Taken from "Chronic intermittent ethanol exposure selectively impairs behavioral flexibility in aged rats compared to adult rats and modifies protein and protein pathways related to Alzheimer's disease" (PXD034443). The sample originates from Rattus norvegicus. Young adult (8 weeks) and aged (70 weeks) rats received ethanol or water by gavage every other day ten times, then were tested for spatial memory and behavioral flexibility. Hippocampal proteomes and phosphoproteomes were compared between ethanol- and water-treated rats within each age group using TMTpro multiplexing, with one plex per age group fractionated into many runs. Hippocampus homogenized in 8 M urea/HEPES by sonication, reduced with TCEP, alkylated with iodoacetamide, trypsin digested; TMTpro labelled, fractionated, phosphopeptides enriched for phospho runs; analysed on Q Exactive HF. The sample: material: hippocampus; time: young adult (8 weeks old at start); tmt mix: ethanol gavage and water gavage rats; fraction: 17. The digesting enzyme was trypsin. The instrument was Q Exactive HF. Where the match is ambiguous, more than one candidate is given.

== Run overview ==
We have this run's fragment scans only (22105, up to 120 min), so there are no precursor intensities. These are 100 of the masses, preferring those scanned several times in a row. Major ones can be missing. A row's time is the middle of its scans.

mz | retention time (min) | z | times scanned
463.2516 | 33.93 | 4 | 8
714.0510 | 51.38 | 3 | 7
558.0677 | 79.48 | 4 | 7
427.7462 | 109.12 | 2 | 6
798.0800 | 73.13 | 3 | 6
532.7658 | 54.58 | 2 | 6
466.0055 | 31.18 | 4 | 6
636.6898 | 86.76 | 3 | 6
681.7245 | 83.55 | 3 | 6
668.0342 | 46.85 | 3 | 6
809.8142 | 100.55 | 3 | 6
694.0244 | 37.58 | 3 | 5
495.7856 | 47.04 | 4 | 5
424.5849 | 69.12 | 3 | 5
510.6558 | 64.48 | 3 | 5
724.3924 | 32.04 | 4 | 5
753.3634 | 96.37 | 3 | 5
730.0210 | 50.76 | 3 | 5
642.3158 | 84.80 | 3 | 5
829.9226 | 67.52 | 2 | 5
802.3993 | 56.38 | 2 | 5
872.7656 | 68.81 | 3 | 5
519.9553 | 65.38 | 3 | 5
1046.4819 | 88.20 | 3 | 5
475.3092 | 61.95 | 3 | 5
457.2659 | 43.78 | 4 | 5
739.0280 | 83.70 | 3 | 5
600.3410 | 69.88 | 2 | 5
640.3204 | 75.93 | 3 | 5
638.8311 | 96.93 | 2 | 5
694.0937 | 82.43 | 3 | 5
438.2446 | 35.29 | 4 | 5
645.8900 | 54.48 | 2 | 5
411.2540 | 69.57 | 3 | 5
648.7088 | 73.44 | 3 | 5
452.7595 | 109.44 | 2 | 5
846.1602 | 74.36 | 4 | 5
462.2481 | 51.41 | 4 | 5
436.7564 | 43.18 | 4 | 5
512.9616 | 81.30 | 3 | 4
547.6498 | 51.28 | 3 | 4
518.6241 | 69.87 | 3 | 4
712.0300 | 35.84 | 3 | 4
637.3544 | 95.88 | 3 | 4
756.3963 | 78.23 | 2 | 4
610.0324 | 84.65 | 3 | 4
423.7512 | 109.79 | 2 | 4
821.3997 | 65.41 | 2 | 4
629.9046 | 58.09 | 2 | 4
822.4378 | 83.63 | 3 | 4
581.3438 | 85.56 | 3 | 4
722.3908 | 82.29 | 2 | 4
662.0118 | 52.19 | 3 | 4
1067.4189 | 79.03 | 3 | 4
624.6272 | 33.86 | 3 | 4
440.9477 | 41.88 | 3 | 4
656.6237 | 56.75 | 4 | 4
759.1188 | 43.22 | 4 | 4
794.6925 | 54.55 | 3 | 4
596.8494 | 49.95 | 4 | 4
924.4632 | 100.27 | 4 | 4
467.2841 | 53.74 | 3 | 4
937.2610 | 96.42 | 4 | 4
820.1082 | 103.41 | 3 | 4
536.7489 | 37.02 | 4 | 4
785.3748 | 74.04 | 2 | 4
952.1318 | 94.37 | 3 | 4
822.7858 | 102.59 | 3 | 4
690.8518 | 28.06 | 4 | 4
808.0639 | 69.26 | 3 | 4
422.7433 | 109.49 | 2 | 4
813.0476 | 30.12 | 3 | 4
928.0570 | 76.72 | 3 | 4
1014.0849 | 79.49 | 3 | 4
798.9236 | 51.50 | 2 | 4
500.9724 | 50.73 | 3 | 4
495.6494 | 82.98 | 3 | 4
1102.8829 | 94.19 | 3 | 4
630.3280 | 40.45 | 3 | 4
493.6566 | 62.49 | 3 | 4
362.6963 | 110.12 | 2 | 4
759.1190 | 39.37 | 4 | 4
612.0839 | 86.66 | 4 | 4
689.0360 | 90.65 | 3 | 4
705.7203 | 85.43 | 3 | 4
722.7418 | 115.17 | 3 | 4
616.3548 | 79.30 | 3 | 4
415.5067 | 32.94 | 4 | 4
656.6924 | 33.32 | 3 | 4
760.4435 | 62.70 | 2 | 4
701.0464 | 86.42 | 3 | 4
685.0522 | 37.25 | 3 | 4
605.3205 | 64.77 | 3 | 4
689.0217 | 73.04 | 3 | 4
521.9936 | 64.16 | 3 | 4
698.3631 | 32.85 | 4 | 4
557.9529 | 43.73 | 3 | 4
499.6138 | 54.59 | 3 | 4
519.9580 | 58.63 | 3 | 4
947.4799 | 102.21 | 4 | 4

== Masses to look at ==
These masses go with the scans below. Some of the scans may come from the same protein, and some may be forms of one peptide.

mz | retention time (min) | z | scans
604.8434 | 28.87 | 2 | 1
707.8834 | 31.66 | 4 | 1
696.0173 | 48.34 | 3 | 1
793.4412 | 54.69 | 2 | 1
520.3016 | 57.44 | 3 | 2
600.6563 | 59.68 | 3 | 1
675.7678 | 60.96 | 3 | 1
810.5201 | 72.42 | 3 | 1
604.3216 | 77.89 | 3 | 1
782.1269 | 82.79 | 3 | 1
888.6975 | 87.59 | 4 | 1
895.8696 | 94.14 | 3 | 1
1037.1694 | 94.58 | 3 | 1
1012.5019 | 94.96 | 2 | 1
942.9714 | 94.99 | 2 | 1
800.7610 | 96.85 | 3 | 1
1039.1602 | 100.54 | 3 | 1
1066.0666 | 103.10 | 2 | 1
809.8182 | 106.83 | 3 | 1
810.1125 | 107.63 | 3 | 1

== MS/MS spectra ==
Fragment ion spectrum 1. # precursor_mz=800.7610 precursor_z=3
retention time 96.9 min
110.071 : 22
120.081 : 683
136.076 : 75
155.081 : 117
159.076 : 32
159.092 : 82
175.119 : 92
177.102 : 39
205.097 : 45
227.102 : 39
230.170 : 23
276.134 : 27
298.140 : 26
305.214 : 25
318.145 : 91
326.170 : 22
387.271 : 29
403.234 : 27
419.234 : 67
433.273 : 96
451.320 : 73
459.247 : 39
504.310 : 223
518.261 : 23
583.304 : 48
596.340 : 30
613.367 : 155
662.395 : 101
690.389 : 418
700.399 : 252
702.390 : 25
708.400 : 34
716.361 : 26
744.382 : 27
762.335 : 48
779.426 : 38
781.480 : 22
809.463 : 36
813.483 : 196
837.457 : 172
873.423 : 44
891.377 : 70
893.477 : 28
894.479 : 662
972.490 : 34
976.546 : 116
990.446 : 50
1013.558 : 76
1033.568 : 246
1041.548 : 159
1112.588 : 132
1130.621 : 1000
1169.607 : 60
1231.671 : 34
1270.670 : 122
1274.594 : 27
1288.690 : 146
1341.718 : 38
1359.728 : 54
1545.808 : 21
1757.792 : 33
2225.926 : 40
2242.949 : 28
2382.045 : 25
Possible identities: {"[TMTpro]-QAWFGFAGTPGYLSPEVLR": "99%"}
Protein: Calcium/calmodulin-dependent protein kinase type II subunit beta (Camk2b, P08413) (or a close relative)
Peak identities:
- Imm-F, 120.081
- Imm-Y, 136.076
- internal PG, 155.081
- internal GT, 159.076
- Imm-W, 159.092
- y1, 175.119
- internal FG-CO, 177.102
- internal FG, 205.097
- internal PE, 227.102
- internal GFA, 276.134
- tag ion, 305.214
- internal PGY, 318.145
- internal PEV, 326.170
- y3, 387.271
- b1, 433.273
- b2, 504.310
- internal PGYLS, 518.261
- y5-NH3, 596.340
- y5, 613.367
- a3, 662.395
- b3, 690.389
- y6, 700.399
- a4, 809.463
- y7, 813.483
- b4, 837.457
- b5, 894.479
- y8, 976.546
- a6, 1013.558
- y9, 1033.568
- b6, 1041.548
- b7, 1112.588
- y10, 1130.621
- b8, 1169.607
- y11, 1231.671
- y12, 1288.690
- y13-H2O, 1341.718
- y13, 1359.728
- y15-H2O, 1545.808

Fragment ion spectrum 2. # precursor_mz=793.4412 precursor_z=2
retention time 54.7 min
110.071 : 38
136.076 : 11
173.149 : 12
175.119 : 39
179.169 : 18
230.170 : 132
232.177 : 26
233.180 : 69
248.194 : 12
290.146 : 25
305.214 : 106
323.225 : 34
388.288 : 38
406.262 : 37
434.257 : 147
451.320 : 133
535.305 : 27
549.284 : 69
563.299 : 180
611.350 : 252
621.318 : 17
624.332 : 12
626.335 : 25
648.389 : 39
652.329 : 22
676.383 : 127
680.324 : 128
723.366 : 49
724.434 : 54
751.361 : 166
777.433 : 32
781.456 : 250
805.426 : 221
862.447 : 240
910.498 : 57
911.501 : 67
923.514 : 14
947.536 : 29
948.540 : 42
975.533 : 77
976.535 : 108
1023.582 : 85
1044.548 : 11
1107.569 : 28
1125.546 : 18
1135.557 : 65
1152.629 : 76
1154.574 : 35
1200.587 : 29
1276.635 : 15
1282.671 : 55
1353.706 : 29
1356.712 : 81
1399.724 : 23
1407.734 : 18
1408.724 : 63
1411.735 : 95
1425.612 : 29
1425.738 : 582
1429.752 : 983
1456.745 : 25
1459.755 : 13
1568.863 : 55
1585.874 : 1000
Possible identities: {"[TMTpro]-EELEGIC[Carbamidomethyl]K[TMTpro]": "99%"}
Protein: Spliceosome associated factor 3, U4/U6 recycling protein (Sart3, D3ZAS8)
Peak identities:
- tag ion, 305.214
- a1, 406.262
- b1, 434.257
- y1, 451.320
- a2, 535.305
- b2, 563.299
- y2, 611.350
- a3, 648.389
- b3, 676.383
- y3, 724.434
- a4, 777.433
- y4, 781.456
- b4, 805.426
- b5, 862.447
- y5, 910.498
- a6, 947.536
- b6, 975.533
- y6, 1023.582
- a7, 1107.569
- b7, 1135.557
- y7, 1152.629
- prec, 1585.874

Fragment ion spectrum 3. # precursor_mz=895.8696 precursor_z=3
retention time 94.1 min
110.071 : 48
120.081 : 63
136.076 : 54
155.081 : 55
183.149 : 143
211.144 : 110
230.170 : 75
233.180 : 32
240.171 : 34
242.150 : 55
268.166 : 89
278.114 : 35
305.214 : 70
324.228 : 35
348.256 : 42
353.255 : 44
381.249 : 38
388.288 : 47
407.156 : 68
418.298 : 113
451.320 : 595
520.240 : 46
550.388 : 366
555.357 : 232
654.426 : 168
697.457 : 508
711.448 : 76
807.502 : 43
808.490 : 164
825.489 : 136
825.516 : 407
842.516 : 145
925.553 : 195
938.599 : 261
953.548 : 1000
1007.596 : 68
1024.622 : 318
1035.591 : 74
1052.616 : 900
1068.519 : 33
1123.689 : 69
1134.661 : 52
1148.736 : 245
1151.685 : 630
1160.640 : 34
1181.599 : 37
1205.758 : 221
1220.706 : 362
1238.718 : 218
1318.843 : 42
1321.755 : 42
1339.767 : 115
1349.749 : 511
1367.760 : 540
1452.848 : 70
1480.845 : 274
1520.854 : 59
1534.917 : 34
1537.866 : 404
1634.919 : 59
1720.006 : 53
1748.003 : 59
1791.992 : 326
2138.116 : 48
Possible identities: {"[TMTpro]-IHVGNQVVSELGPIIQFVK[TMTpro]": "99%"}
Protein: Metaxin-2 (Mtx2, F7FAZ7)
Peak identities:
- Imm-H, 110.071
- Imm-F, 120.081
- internal GP, 155.081
- internal PI-CO, 183.149
- internal PI, 211.144
- internal IQ, 242.150
- internal LGP, 268.166
- tag ion, 305.214
- internal PII, 324.228
- internal LGPI, 381.249
- b1, 418.298
- y1, 451.320
- y2, 550.388
- b2, 555.357
- b3, 654.426
- y3, 697.457
- b4, 711.448
- y4-H2O, 807.502
- y4-NH3, 808.490
- b5, 825.489
- y4, 825.516
- a6, 925.553
- y5, 938.599
- b6, 953.548
- y16-H2O 2+, 1007.596
- a7, 1024.622
- b7-NH3, 1035.591
- b7, 1052.616
- a8, 1123.689
- y18 2+, 1134.661
- y7, 1148.736
- b8, 1151.685
- y8, 1205.758
- b9-H2O, 1220.706
- b9, 1238.718
- y9, 1318.843
- a10, 1339.767
- b10-H2O, 1349.749
- b10, 1367.760
- a11, 1452.848
- b11, 1480.845
- y11, 1534.917
- b12, 1537.866
- b13, 1634.919
- a14, 1720.006
- b14, 1748.003

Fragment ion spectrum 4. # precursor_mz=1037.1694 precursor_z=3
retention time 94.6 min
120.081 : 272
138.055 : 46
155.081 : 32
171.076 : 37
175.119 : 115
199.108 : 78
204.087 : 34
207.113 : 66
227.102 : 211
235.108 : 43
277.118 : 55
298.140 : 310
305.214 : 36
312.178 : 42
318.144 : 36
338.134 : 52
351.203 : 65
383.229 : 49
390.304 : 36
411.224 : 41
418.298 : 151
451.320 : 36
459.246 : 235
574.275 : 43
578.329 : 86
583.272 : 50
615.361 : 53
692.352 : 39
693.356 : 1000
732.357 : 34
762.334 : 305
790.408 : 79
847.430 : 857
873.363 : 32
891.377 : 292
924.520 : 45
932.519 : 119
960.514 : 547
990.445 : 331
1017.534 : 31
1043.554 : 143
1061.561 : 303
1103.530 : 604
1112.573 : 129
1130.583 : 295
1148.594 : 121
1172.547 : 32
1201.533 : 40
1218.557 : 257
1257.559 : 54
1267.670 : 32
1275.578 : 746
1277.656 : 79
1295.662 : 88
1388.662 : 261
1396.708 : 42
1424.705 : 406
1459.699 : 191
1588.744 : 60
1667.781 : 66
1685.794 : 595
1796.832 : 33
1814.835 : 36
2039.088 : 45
Possible identities: {"[TMTpro]-IC[Carbamidomethyl]DPGLTSFEPEALGN[Deamidated]LVEGMDFHR": "99%"}
Protein: Calcium/calmodulin-dependent protein kinase type II subunit beta (Camk2b, P08413)
Peak identities:
- Imm-F, 120.081
- internal PG, 155.081
- y1, 175.119
- internal EP-CO, 199.108
- internal SF-CO, 207.113
- internal EP, 227.102
- internal SF, 235.108
- internal FE, 277.118
- internal PEA, 298.140
- tag ion, 305.214
- y2, 312.178
- a1, 390.304
- internal PEAL, 411.224
- b1, 418.298
- y3, 459.246
- y4, 574.275
- b2, 578.329
- internal PEALGN[Deamidated], 583.272
- b3, 693.356
- y6, 762.334
- b4, 790.408
- b5, 847.430
- y7-H2O, 873.363
- y7, 891.377
- a6, 932.519
- b6, 960.514
- y8, 990.445
- b7-H2O, 1043.554
- b7, 1061.561
- y9, 1103.530
- b8-H2O, 1130.583
- b8, 1148.594
- y10-NH3, 1201.533
- y10, 1218.557
- y11-H2O, 1257.559
- a9, 1267.670
- y11, 1275.578
- b9-H2O, 1277.656
- b9, 1295.662
- y12, 1388.662
- a10, 1396.708
- b10, 1424.705
- y13, 1459.699
- y14, 1588.744
- y15-H2O, 1667.781
- y15, 1685.794
- y16-H2O, 1796.832
- y16, 1814.835

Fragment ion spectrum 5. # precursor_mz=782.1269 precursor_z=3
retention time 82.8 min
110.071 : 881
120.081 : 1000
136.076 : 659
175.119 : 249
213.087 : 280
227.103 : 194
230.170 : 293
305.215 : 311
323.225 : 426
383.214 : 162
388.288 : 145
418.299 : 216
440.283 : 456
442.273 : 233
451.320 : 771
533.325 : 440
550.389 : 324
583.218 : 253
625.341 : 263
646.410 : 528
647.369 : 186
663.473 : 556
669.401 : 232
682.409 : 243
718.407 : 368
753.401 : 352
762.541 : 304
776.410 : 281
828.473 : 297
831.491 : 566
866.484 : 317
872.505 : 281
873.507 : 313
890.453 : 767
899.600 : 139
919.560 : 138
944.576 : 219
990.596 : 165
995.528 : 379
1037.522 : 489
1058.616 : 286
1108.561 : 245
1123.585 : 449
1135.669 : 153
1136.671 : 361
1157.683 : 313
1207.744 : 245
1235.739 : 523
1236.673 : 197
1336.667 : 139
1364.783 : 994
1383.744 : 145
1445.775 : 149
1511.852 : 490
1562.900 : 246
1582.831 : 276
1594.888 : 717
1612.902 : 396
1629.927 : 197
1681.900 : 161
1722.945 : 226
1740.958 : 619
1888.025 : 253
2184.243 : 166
Possible identities: {"[TMTpro]-GLNELLNVC[Carbamidomethyl]QHVLVK[TMTpro]": "98%"}
Protein: DNA-directed RNA polymerases I and III subunit RPAC2 (Polr1d, A0A8I6AK96)
Peak identities:
- Imm-H, 110.071
- tag ion, 305.215
- y1, 451.320
- y2, 550.389
- y3, 663.473
- b4, 718.407
- y4, 762.541
- b5, 831.491
- y5, 899.600
- b6, 944.576
- b7, 1058.616
- b8, 1157.683
- b10, 1445.775
- b11, 1582.831
- b12, 1681.900

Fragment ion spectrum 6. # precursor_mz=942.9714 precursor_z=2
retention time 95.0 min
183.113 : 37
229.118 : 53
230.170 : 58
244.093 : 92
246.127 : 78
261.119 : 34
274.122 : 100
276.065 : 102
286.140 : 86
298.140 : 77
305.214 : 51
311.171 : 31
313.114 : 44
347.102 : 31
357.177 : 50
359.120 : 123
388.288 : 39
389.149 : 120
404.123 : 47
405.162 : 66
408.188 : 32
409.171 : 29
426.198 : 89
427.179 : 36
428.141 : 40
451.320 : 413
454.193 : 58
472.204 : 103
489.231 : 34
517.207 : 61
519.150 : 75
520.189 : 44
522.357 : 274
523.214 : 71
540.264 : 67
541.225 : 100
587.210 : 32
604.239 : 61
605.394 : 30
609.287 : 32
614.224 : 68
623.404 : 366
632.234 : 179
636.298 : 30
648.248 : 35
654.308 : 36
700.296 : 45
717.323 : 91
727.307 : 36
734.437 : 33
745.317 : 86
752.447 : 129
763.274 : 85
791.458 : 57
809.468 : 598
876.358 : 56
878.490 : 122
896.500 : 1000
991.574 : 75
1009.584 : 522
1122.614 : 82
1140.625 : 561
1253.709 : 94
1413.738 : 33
Possible identities: no confident match

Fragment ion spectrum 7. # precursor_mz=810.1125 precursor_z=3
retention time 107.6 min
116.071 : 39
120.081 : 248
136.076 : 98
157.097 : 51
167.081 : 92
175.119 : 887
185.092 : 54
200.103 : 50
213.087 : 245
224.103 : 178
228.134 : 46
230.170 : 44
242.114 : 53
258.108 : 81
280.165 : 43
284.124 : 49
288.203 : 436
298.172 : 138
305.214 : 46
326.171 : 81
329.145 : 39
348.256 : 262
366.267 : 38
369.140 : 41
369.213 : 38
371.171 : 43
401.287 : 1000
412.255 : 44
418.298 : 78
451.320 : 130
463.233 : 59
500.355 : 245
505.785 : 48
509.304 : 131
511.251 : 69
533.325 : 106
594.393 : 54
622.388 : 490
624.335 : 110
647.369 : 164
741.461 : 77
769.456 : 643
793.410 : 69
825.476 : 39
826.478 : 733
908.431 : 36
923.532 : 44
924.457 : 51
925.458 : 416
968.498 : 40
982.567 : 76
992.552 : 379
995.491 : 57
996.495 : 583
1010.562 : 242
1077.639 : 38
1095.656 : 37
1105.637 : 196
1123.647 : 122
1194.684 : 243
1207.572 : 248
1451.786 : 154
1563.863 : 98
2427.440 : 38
Possible identities: {"[TMTpro]-GFLFGPSLAQELGVGC[Trioxidation]VLIR": "85%", "other": "15%"}
Protein: Adenine phosphoribosyltransferase (Aprt, P36972)
Peak identities:
- Imm-F, 120.081
- internal GV, 157.097
- internal PS-H2O, 167.081
- y1, 175.119
- internal PS, 185.092
- internal AQ, 200.103
- internal GPS-H2O, 224.103
- internal GPS, 242.114
- internal QE, 258.108
- y2, 288.203
- tag ion, 305.214
- internal AQE, 329.145
- internal PSLA, 369.213
- y3, 401.287
- y4, 500.355
- b2, 509.304
- a3, 594.393
- b3, 622.388
- a4, 741.461
- b4, 769.456
- y15-NH3 2+, 793.410
- b5, 826.478
- b6, 923.532
- a7, 982.567
- b7-H2O, 992.552
- b7, 1010.562
- a8, 1095.656
- b8-H2O, 1105.637
- b8, 1123.647
- b9, 1194.684
- b11, 1451.786

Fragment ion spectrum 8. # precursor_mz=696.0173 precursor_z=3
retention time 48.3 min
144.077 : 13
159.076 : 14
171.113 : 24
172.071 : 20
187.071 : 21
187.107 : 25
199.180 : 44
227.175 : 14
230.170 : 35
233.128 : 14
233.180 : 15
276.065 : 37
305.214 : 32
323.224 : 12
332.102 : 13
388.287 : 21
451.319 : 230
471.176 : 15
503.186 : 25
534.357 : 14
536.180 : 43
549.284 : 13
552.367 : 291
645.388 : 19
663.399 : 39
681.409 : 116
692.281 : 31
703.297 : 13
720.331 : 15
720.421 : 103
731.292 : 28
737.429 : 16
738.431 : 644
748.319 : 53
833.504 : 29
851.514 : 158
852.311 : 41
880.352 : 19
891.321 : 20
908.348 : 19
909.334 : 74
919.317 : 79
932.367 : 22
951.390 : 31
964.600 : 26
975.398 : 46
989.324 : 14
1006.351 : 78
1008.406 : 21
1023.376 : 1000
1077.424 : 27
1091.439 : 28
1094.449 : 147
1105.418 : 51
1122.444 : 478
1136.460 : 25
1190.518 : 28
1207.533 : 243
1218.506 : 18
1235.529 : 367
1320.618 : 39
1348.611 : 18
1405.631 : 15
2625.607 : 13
Possible identities: {"NGC[Carbamidomethyl]RPYC[Carbamidomethyl]DVLIGETK[TMTpro]": "99%"}
Protein: Auxilin (Dnajc6, A0A8I6AMT9)
Peak identities:
- a2, 144.077
- internal GE-CO, 159.076
- internal IG, 171.113
- b2, 172.071
- internal GE, 187.071
- internal LI-CO, 199.180
- internal LI, 227.175
- internal C[Carbamidomethyl]D, 276.065
- tag ion, 305.214
- b3, 332.102
- y1, 451.319
- b4-NH3, 471.176
- b8-H2O 2+, 503.186
- y2-H2O, 534.357
- internal PYC[Carbamidomethyl]D, 536.180
- y2, 552.367
- y3-H2O, 663.399
- y3, 681.409
- y4-H2O, 720.421
- b6-NH3, 731.292
- y4, 738.431
- b6, 748.319
- y5-H2O, 833.504
- y5, 851.514
- a7, 880.352
- b7-NH3, 891.321
- b7, 908.348
- y6, 964.600
- b8-NH3, 1006.351
- b8, 1023.376
- a9, 1094.449
- b9-NH3, 1105.418
- b9, 1122.444
- a10, 1207.533
- b10-NH3, 1218.506
- b10, 1235.529
- a11, 1320.618
- b11, 1348.611
- b12, 1405.631

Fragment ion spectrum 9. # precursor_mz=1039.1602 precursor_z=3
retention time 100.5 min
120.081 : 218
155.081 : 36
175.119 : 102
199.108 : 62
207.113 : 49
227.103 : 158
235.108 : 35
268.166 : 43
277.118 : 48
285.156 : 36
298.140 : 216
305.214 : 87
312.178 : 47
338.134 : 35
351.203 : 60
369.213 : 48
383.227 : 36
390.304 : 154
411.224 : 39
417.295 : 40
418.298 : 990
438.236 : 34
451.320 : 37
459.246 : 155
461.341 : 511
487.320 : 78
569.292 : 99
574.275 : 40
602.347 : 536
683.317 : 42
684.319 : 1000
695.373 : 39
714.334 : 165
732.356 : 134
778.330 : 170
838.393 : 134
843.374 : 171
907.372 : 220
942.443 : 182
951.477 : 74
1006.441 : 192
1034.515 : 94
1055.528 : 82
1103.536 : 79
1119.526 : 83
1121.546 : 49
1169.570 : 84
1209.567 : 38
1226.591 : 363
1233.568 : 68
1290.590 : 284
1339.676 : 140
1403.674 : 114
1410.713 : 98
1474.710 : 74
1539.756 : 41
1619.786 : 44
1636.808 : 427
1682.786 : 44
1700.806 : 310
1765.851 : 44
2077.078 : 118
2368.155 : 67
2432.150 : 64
Compared with scan 4, the neutral mass is about 5.97 Da heavier. Shared peaks include that scan's b1, y1, y2, y3 and y4.
Possible identities: {"[TMTpro]-IC[Trioxidation]DPGLTSFEPEALGNLVEGM[Oxidation]DFHR": "90%"}
Protein: Calcium/calmodulin-dependent protein kinase type II subunit beta (Camk2b, P08413)
Peak identities:
- Imm-F, 120.081
- internal PG, 155.081
- y1, 175.119
- internal EP-CO, 199.108
- internal SF-CO, 207.113
- internal EP, 227.103
- internal SF, 235.108
- internal PGL, 268.166
- internal FE, 277.118
- internal LGN, 285.156
- internal PEA, 298.140
- tag ion, 305.214
- y2, 312.178
- internal PGLT, 369.213
- a1, 390.304
- internal PEAL, 411.224
- b1, 418.298
- y3, 459.246
- b2, 569.292
- y4, 574.275
- b3, 684.319
- y6-CH4SO, 714.334
- y6, 778.330
- b5, 838.393
- y7-CH4SO, 843.374
- y7, 907.372
- y8-CH4SO, 942.443
- b6, 951.477
- y8, 1006.441
- b7-H2O, 1034.515
- y9-CH4SO, 1055.528
- y9, 1119.526
- b8-H2O, 1121.546
- y10-CH4SO, 1169.570
- y11-CH4SO, 1226.591
- y10, 1233.568
- y11, 1290.590
- y12-CH4SO, 1339.676
- y12, 1403.674
- y13-CH4SO, 1410.713
- y13, 1474.710
- y14-CH4SO, 1539.756
- y15-CH4SO, 1636.808
- y15-H2O, 1682.786
- y15, 1700.806
- y16-CH4SO, 1765.851
- y22-CH4SO, 2368.155
- y22, 2432.150

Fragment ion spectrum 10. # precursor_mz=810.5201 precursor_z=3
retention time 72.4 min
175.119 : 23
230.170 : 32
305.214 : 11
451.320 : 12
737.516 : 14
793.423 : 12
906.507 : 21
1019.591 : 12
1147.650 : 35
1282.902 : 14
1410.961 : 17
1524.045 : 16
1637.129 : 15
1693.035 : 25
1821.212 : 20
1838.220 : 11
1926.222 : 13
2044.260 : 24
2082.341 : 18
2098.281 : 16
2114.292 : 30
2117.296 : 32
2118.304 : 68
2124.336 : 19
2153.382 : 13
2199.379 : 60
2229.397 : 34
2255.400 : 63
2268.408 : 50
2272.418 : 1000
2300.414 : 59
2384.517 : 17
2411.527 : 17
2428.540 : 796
Possible identities: {"[TMTpro]-K[TMTpro]LK[TMTpro]GAILTTMLATR": "90%"}
Protein: Calcium/calmodulin-dependent protein kinase type II subunit beta (Camk2b, P08413) (or a close relative)
Peak identities:
- y1, 175.119
- tag ion, 305.214
- b1, 737.516
- y7, 793.423
- y8, 906.507
- y9, 1019.591
- y11, 1147.650
- b3, 1282.902
- b5, 1410.961
- b6, 1524.045
- b7, 1637.129
- y13, 1693.035
- b9-H2O, 1821.212

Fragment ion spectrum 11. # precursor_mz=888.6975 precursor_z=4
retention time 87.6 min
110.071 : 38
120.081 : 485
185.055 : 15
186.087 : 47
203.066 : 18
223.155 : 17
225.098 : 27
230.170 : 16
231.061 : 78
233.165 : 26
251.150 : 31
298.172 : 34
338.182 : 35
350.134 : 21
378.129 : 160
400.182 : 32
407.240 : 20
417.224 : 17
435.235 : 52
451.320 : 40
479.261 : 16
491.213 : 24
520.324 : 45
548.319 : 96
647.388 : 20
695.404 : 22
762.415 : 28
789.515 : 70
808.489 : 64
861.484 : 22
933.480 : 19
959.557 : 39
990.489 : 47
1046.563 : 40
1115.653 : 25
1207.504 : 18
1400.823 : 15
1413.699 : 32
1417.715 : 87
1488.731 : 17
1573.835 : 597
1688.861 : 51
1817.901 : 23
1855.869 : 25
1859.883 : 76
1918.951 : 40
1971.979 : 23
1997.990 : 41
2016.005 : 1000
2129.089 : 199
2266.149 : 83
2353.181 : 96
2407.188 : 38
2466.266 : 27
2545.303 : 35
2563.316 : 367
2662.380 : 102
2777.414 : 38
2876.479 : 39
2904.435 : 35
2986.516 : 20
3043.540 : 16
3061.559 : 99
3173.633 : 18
Possible identities: {"DDFLGQVDVPLSHLPTEDPTMERPYTFK[TMTpro]": "99%"}
Protein: HECT-type E3 ubiquitin transferase (Nedd4l, A0A0G2JUY1)
Peak identities:
- Imm-H, 110.071
- Imm-F, 120.081
- internal GQ, 186.087
- a2, 203.066
- internal HL-CO, 223.155
- internal SH, 225.098
- b2, 231.061
- internal HL, 251.150
- internal LSH, 338.182
- a3, 350.134
- b3, 378.129
- internal GQVD, 400.182
- internal RPY, 417.224
- internal PLSH, 435.235
- y1, 451.320
- b4, 491.213
- internal PLSHL, 548.319
- y5, 959.557
- y6, 1115.653
- y10, 1573.835
- y11, 1688.861
- y12, 1817.901
- y13, 1918.951
- y14-H2O, 1997.990
- y14, 2016.005
- y15, 2129.089
- y16, 2266.149
- y17, 2353.181
- y18, 2466.266
- y19-H2O, 2545.303
- y19, 2563.316
- y20, 2662.380
- y21, 2777.414
- y22, 2876.479
- y23-H2O, 2986.516
- y24-H2O, 3043.540
- y24, 3061.559

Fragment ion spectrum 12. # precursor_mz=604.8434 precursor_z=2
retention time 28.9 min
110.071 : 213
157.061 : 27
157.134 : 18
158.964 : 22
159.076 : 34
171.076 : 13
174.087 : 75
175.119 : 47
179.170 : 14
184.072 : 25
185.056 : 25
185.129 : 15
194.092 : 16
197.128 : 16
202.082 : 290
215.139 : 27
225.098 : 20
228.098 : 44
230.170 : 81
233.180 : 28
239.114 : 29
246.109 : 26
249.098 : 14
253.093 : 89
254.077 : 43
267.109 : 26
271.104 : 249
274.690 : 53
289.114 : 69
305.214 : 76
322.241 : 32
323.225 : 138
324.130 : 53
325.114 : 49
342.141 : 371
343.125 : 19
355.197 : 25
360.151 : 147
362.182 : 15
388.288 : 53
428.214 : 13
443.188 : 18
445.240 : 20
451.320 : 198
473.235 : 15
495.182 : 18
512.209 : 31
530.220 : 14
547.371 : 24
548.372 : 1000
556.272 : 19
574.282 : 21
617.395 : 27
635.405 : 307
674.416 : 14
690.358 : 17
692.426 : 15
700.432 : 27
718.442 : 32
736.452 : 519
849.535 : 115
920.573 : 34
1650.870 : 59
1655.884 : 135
Possible identities: {"NSSAITSPK[TMTpro]": "99%"}
Protein: Calcium/calmodulin-dependent protein kinase type II subunit beta (Camk2b, P08413)
Peak identities:
- internal AI-CO, 157.134
- internal SA, 159.076
- a2, 174.087
- b2-H2O, 184.072
- b2-NH3, 185.056
- internal AI, 185.129
- internal IT-H2O, 197.128
- b2, 202.082
- internal IT, 215.139
- internal SSA-H2O, 228.098
- internal SSA, 246.109
- b3-H2O, 271.104
- b3, 289.114
- tag ion, 305.214
- b4-H2O, 342.141
- b4-NH3, 343.125
- b4, 360.151
- a5, 445.240
- y1, 451.320
- b5, 473.235
- y2, 548.372
- b6-H2O, 556.272
- b6, 574.282
- y3-H2O, 617.395
- y3, 635.405
- y4-H2O, 718.442
- y4, 736.452
- y5, 849.535
- y6, 920.573

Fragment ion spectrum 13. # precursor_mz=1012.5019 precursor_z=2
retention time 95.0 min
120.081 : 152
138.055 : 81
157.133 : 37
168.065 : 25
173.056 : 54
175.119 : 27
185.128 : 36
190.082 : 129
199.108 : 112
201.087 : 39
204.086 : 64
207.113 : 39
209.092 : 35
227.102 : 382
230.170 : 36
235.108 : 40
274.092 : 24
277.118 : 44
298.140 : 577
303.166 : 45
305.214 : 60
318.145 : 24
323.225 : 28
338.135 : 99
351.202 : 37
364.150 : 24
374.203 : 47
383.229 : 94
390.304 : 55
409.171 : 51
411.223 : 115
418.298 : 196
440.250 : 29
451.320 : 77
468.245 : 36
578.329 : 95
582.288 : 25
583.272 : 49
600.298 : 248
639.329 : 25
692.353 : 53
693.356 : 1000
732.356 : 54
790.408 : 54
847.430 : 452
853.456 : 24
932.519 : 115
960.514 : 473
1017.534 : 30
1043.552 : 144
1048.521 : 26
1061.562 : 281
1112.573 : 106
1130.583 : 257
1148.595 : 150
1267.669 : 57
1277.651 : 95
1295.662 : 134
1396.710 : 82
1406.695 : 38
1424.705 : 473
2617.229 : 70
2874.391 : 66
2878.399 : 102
Against scan 4, this peptide measures about 1085.50 Da lighter. Recurring here: that scan's b3, b4, b5, b6, b7, b8, b9 and b10. Moved by the same mass: that scan's y11 to 190.082 (y2 here), y12 to 303.166 (y3 here), y13 to 374.203 (y4 here), y15 to 600.298 (y6 here).
Possible identities: {"[TMTpro]-IC[Carbamidomethyl]DPGLTSFEPEALGN": "99%"}
Protein: Calcium/calmodulin-dependent protein kinase type II subunit beta (Camk2b, P08413) (or a close relative)
Peak identities:
- Imm-F, 120.081
- internal AL-CO, 157.133
- y2-NH3, 173.056
- internal AL, 185.128
- y2, 190.082
- internal EP-CO, 199.108
- internal EA, 201.087
- internal SF-CO, 207.113
- internal EP-H2O, 209.092
- internal EP, 227.102
- internal SF, 235.108
- internal FE, 277.118
- internal PEA, 298.140
- y3, 303.166
- tag ion, 305.214
- internal SFE, 364.150
- y4, 374.203
- a1, 390.304
- internal PEAL, 411.223
- b1, 418.298
- internal PEALG, 468.245
- b2, 578.329
- y6-H2O, 582.288
- y6-NH3, 583.272
- y6, 600.298
- b3, 693.356
- b4, 790.408
- b5, 847.430
- a6, 932.519
- b6, 960.514
- b7-H2O, 1043.552
- b7, 1061.562
- b8-H2O, 1130.583
- b8, 1148.595
- a9, 1267.669
- b9-H2O, 1277.651
- b9, 1295.662
- a10, 1396.710
- b10-H2O, 1406.695
- b10, 1424.705

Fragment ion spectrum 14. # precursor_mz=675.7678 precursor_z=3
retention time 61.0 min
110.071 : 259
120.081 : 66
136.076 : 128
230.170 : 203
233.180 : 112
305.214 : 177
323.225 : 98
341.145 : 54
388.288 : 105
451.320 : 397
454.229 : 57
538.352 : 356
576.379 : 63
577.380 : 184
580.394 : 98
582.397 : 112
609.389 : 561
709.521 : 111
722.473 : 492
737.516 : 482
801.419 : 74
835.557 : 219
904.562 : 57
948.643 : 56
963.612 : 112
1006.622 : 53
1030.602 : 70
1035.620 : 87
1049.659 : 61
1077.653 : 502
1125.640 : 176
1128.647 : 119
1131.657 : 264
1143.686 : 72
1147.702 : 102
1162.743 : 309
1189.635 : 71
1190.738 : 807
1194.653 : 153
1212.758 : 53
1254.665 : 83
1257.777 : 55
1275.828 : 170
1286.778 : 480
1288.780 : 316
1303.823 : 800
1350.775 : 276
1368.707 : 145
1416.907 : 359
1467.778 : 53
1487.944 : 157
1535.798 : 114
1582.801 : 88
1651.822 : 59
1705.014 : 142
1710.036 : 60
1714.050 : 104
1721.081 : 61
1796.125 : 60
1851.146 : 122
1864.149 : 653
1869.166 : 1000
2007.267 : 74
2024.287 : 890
Possible identities: {"[TMTpro]-K[TMTpro]PENLLLASK[TMTpro]": "99%"}
Protein: Calcium/calmodulin-dependent protein kinase type II subunit beta (Camk2b, P08413) (or a close relative)
Peak identities:
- tag ion, 305.214
- internal PEN, 341.145
- y1, 451.320
- internal PENL, 454.229
- y2, 538.352
- y3, 609.389
- a1, 709.521
- y4, 722.473
- b1, 737.516
- y5, 835.557
- y6, 948.643
- b3, 963.612
- a4, 1049.659
- b4, 1077.653
- a5, 1162.743
- b5, 1190.738
- a6, 1275.828
- y9, 1288.780
- b6, 1303.823
- b7, 1416.907
- b8, 1487.944

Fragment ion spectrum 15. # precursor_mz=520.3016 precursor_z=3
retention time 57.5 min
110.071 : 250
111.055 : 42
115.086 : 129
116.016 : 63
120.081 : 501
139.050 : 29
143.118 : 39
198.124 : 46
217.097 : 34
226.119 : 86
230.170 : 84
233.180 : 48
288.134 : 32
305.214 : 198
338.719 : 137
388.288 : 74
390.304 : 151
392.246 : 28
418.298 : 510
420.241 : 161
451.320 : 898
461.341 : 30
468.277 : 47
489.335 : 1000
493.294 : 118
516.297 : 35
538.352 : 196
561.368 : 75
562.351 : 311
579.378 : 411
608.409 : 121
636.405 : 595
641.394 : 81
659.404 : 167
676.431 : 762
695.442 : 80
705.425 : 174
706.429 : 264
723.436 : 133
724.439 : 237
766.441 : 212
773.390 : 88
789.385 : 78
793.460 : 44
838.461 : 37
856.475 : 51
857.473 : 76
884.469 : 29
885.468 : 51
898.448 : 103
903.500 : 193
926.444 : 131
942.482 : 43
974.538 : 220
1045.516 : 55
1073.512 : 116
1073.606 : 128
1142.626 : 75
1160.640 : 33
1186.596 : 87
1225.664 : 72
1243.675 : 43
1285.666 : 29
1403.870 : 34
Possible identities: {"[TMTpro]-IAFSC[Carbamidomethyl]PQK[TMTpro]": "99%"}
Protein: Glyoxalase domain-containing protein 4 (Glod4, Q5I0D1)
Peak identities:
- Imm-F, 120.081
- internal PQ-CO, 198.124
- internal PQ, 226.119
- tag ion, 305.214
- y3 2+, 338.719
- a1, 390.304
- b1, 418.298
- y1, 451.320
- a2, 461.341
- b2, 489.335
- y2-H2O, 561.368
- y2-NH3, 562.351
- y2, 579.378
- a3, 608.409
- b3, 636.405
- y3-NH3, 659.404
- y3, 676.431
- a4, 695.442
- b4-H2O, 705.425
- b4, 723.436

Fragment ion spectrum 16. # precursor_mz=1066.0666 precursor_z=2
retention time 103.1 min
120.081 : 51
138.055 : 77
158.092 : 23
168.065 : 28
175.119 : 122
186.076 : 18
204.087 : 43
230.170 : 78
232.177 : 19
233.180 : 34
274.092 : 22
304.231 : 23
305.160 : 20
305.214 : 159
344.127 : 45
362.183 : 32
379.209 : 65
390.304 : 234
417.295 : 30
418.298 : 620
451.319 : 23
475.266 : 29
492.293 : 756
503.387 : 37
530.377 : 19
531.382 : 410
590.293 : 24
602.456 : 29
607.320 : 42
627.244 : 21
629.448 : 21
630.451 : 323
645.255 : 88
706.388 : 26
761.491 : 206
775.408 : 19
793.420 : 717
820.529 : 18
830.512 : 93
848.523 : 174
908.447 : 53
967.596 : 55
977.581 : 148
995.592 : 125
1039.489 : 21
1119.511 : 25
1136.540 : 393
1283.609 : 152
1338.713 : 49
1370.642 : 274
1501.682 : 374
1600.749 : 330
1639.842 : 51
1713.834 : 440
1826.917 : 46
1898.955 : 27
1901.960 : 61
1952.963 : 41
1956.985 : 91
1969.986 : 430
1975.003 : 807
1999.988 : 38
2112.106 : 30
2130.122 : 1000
Possible identities: {"[TMTpro]-IIVMSFPMDSVDIGFR": "99%"}
Protein: Auxilin (Dnajc6, A0A8I6AMT9)
Peak identities:
- Imm-F, 120.081
- y1-NH3, 158.092
- y1, 175.119
- y2-NH3, 305.160
- tag ion, 305.214
- internal PMD, 344.127
- y3-NH3, 362.183
- y3, 379.209
- a1, 390.304
- b1, 418.298
- y4-NH3, 475.266
- y4, 492.293
- a2, 503.387
- b2, 531.382
- y5-NH3, 590.293
- a3, 602.456
- y5, 607.320
- b3, 630.451
- internal PMDSVD, 645.255
- y6, 706.388
- b4, 761.491
- y7-H2O, 775.408
- y7, 793.420
- a5, 820.529
- b5-H2O, 830.512
- b5, 848.523
- y8, 908.447
- a6, 967.596
- b6-H2O, 977.581
- b6, 995.592
- y9, 1039.489
- y10-NH3, 1119.511
- y10, 1136.540
- y11, 1283.609
- b9, 1338.713
- y12, 1370.642
- y13, 1501.682
- y14, 1600.749
- b12, 1639.842
- y15, 1713.834

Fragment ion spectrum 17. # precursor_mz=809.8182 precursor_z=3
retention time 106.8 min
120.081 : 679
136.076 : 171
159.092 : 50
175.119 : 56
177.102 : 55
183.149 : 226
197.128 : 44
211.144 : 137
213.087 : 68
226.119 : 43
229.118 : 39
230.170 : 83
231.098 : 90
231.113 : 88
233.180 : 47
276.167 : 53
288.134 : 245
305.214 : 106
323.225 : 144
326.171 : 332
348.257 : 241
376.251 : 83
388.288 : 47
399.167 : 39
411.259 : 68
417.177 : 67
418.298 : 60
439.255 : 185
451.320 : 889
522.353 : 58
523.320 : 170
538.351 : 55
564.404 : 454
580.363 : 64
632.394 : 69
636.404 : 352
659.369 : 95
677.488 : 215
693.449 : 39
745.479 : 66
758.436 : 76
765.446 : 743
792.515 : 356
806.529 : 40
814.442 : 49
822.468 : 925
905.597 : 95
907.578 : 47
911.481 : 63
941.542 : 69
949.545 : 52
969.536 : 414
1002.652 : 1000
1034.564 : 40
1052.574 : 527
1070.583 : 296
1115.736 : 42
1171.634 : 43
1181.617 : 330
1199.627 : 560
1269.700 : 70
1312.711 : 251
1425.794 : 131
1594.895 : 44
Possible identities: {"[TMTpro]-AFLEGFTELLPIDLIK[TMTpro]": "99%"}
Protein: HECT-type E3 ubiquitin transferase (Nedd4l, A0A0G2JUY1)
Peak identities:
- Imm-F, 120.081
- internal LP-CO, 183.149
- internal LP, 211.144
- internal TE-H2O, 213.087
- internal ID, 229.118
- internal TE, 231.098
- tag ion, 305.214
- internal PID, 326.171
- a1, 348.257
- b1, 376.251
- internal LPID, 439.255
- y1, 451.320
- b2, 523.320
- y2, 564.404
- b3, 636.404
- y3, 677.488
- b4, 765.446
- y4, 792.515
- b5, 822.468
- y5, 905.597
- a6, 941.542
- b6, 969.536
- y6, 1002.652
- b7-H2O, 1052.574
- b7, 1070.583
- y7, 1115.736
- a8, 1171.634
- b8-H2O, 1181.617
- b8, 1199.627
- b9, 1312.711
- b10, 1425.794

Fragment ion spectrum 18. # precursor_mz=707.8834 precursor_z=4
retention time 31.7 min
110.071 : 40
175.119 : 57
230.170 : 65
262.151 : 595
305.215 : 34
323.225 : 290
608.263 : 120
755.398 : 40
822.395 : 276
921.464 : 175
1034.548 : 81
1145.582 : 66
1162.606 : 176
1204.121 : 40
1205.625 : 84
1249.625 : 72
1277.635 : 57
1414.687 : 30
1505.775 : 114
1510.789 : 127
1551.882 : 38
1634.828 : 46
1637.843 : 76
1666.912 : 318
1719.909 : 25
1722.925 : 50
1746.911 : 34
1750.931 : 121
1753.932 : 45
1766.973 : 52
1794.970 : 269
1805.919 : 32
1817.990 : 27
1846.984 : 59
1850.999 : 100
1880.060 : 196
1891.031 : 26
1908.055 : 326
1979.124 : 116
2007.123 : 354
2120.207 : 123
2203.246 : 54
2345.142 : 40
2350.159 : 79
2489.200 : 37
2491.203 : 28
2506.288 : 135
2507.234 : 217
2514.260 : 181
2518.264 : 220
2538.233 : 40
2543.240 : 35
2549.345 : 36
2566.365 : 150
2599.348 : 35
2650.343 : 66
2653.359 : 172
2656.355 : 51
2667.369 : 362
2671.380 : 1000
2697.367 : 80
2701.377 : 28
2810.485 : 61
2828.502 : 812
Possible identities: not identified

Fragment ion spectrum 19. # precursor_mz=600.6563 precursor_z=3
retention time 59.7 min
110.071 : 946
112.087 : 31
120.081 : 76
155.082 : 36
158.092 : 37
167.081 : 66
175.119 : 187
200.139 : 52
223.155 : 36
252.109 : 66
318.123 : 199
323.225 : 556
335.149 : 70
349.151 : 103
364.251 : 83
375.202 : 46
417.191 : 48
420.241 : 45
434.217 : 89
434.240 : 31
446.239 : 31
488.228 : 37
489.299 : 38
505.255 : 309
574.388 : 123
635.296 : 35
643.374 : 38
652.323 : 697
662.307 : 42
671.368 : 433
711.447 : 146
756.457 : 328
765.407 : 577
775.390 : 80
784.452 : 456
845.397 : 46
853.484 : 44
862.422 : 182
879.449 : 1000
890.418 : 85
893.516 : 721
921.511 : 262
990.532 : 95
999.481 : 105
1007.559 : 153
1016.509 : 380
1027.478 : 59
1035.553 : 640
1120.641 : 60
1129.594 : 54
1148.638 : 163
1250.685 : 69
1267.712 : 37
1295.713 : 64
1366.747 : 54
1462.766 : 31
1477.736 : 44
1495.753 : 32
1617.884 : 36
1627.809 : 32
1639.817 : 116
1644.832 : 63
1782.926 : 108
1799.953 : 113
Possible identities: {"[TMTpro]-Q[Ammonia-loss]APSLHNLFAVC[Carbamidomethyl]R": "70%", "other": "30%"}
Protein: Auxilin (Dnajc6, A0A8I6AMT9), if the peptide is right
Peak identities:
- Imm-H, 110.071
- Imm-R-NH3, 112.087
- Imm-F, 120.081
- y1-NH3, 158.092
- y1, 175.119
- internal HN, 252.109
- y2-NH3, 318.123
- y2, 335.149
- internal NLF, 375.202
- y3-NH3, 417.191
- y3, 434.217
- internal NLFA, 446.239
- y4-NH3, 488.228
- y4, 505.255
- y5-NH3, 635.296
- a4, 643.374
- y5, 652.323
- b4, 671.368
- a5, 756.457
- y6, 765.407
- b5, 784.452
- y7-NH3, 862.422
- y7, 879.449
- a6, 893.516
- b6, 921.511
- y8-NH3, 999.481
- a7, 1007.559
- y8, 1016.509
- b7, 1035.553
- a8, 1120.641
- y9, 1129.594
- b8, 1148.638
- a9, 1267.712
- b9, 1295.713
- b10, 1366.747
- prec, 1799.953

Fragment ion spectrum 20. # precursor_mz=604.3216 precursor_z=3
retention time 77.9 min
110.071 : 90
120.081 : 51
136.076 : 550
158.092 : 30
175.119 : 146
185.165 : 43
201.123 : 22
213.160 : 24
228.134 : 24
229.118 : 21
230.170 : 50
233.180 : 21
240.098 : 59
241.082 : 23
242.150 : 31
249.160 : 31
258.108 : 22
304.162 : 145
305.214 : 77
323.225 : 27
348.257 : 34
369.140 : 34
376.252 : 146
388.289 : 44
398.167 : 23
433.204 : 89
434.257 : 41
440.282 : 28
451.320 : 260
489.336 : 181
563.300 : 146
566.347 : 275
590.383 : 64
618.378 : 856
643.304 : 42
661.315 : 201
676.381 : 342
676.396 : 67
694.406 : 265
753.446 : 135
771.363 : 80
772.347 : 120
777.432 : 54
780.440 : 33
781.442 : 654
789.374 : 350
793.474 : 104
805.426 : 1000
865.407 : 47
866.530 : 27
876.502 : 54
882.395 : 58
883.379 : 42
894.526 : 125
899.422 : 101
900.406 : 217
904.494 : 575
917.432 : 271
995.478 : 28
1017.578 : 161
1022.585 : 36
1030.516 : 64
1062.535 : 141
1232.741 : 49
Possible identities: {"[TMTpro]-ALEYLQQEVEER": "99%"}
Protein: Spliceosome associated factor 3, U4/U6 recycling protein (Sart3, D3ZAS8)
Peak identities:
- Imm-Y, 136.076
- y1-NH3, 158.092
- y1, 175.119
- internal EV-CO, 201.123
- internal EV, 229.118
- internal QE-H2O, 240.098
- internal LQ, 242.150
- internal QE, 258.108
- y2, 304.162
- tag ion, 305.214
- a1, 348.257
- b1, 376.252
- y3, 433.204
- b2, 489.336
- a3, 590.383
- b3, 618.378
- y5-H2O, 643.304
- y5, 661.315
- a4, 753.446
- y6-H2O, 771.363
- y6-NH3, 772.347
- b4, 781.442
- y6, 789.374
- a5, 866.530
- b5, 894.526
- y7-H2O, 899.422
- y7-NH3, 900.406
- y7, 917.432
- b6, 1022.585
- y8, 1030.516
Another precursor seems to contribute: [TMTpro]-EELEVLVQDK[TMTpro], charge 3, m/z 604.02; its peaks: y1 451.320, b2 563.300, y2 566.347, b3 676.381, y3 694.406, y4 793.474, b4 805.426, b5 904.494, b6 1017.578

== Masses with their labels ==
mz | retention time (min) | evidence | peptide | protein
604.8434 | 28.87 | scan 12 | NSSAITSPK[TMTpro] | Camk2b
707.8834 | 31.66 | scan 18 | not assigned | -
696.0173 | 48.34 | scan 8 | NGC[Carbamidomethyl]RPYC[Carbamidomethyl]DVLIGETK[TMTpro] | Dnajc6
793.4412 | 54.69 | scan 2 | [TMTpro]-EELEGIC[Carbamidomethyl]K[TMTpro] | Sart3
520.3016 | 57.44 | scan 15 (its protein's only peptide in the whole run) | [TMTpro]-IAFSC[Carbamidomethyl]PQK[TMTpro] | Glod4 (rests on one peptide)
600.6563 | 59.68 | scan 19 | [TMTpro]-Q[Ammonia-loss]APSLHNLFAVC[Carbamidomethyl]R (uncertain) | Dnajc6, if the peptide is right
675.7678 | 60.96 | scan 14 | [TMTpro]-K[TMTpro]PENLLLASK[TMTpro] | Camk2b (or a close relative)
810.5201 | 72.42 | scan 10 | [TMTpro]-K[TMTpro]LK[TMTpro]GAILTTMLATR | Camk2b (or a close relative)
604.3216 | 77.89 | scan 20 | [TMTpro]-ALEYLQQEVEER | Sart3
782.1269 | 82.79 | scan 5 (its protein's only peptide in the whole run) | [TMTpro]-GLNELLNVC[Carbamidomethyl]QHVLVK[TMTpro] | Polr1d (rests on one peptide)
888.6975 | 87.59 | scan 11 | DDFLGQVDVPLSHLPTEDPTMERPYTFK[TMTpro] | Nedd4l
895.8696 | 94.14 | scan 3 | [TMTpro]-IHVGNQVVSELGPIIQFVK[TMTpro] | Mtx2
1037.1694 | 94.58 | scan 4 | [TMTpro]-IC[Carbamidomethyl]DPGLTSFEPEALGN[Deamidated]LVEGMDFHR | Camk2b
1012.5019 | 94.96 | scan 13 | [TMTpro]-IC[Carbamidomethyl]DPGLTSFEPEALGN | Camk2b (or a close relative)
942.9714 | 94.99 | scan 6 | not assigned | -
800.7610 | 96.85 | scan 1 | [TMTpro]-QAWFGFAGTPGYLSPEVLR | Camk2b (or a close relative)
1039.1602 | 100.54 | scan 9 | [TMTpro]-IC[Trioxidation]DPGLTSFEPEALGNLVEGM[Oxidation]DFHR | Camk2b
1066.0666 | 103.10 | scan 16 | [TMTpro]-IIVMSFPMDSVDIGFR | Dnajc6
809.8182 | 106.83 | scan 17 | [TMTpro]-AFLEGFTELLPIDLIK[TMTpro] | Nedd4l
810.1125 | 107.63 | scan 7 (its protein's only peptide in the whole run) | [TMTpro]-GFLFGPSLAQELGVGC[Trioxidation]VLIR | Aprt (rests on one peptide)

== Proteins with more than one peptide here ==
- Scans 1, 4, 9, 10, 12, 13 and 14: 6 peptides of Calcium/calmodulin-dependent protein kinase type II subunit beta (Camk2b, P08413). These scans cover residues 138-147, 169-187, 299-312, 361-369 and 436-460 of its 542 residues. 4 of the peptides could also come from a close relative.
- Scans 2 and 20: 2 peptides of Spliceosome associated factor 3, U4/U6 recycling protein (Sart3, D3ZAS8). These scans cover residues 469-480 and 831-838 of its 978 residues.
- Scans 8 and 16: 2 peptides of Auxilin (Dnajc6, A0A8I6AMT9). These scans cover residues 128-143 and 304-318 of its 968 residues. Scan 19 may belong here too.
- Scans 11 and 17: 2 peptides of HECT-type E3 ubiquitin transferase (Nedd4l, A0A0G2JUY1). These scans cover residues 367-394 and 1072-1087 of its 1221 residues.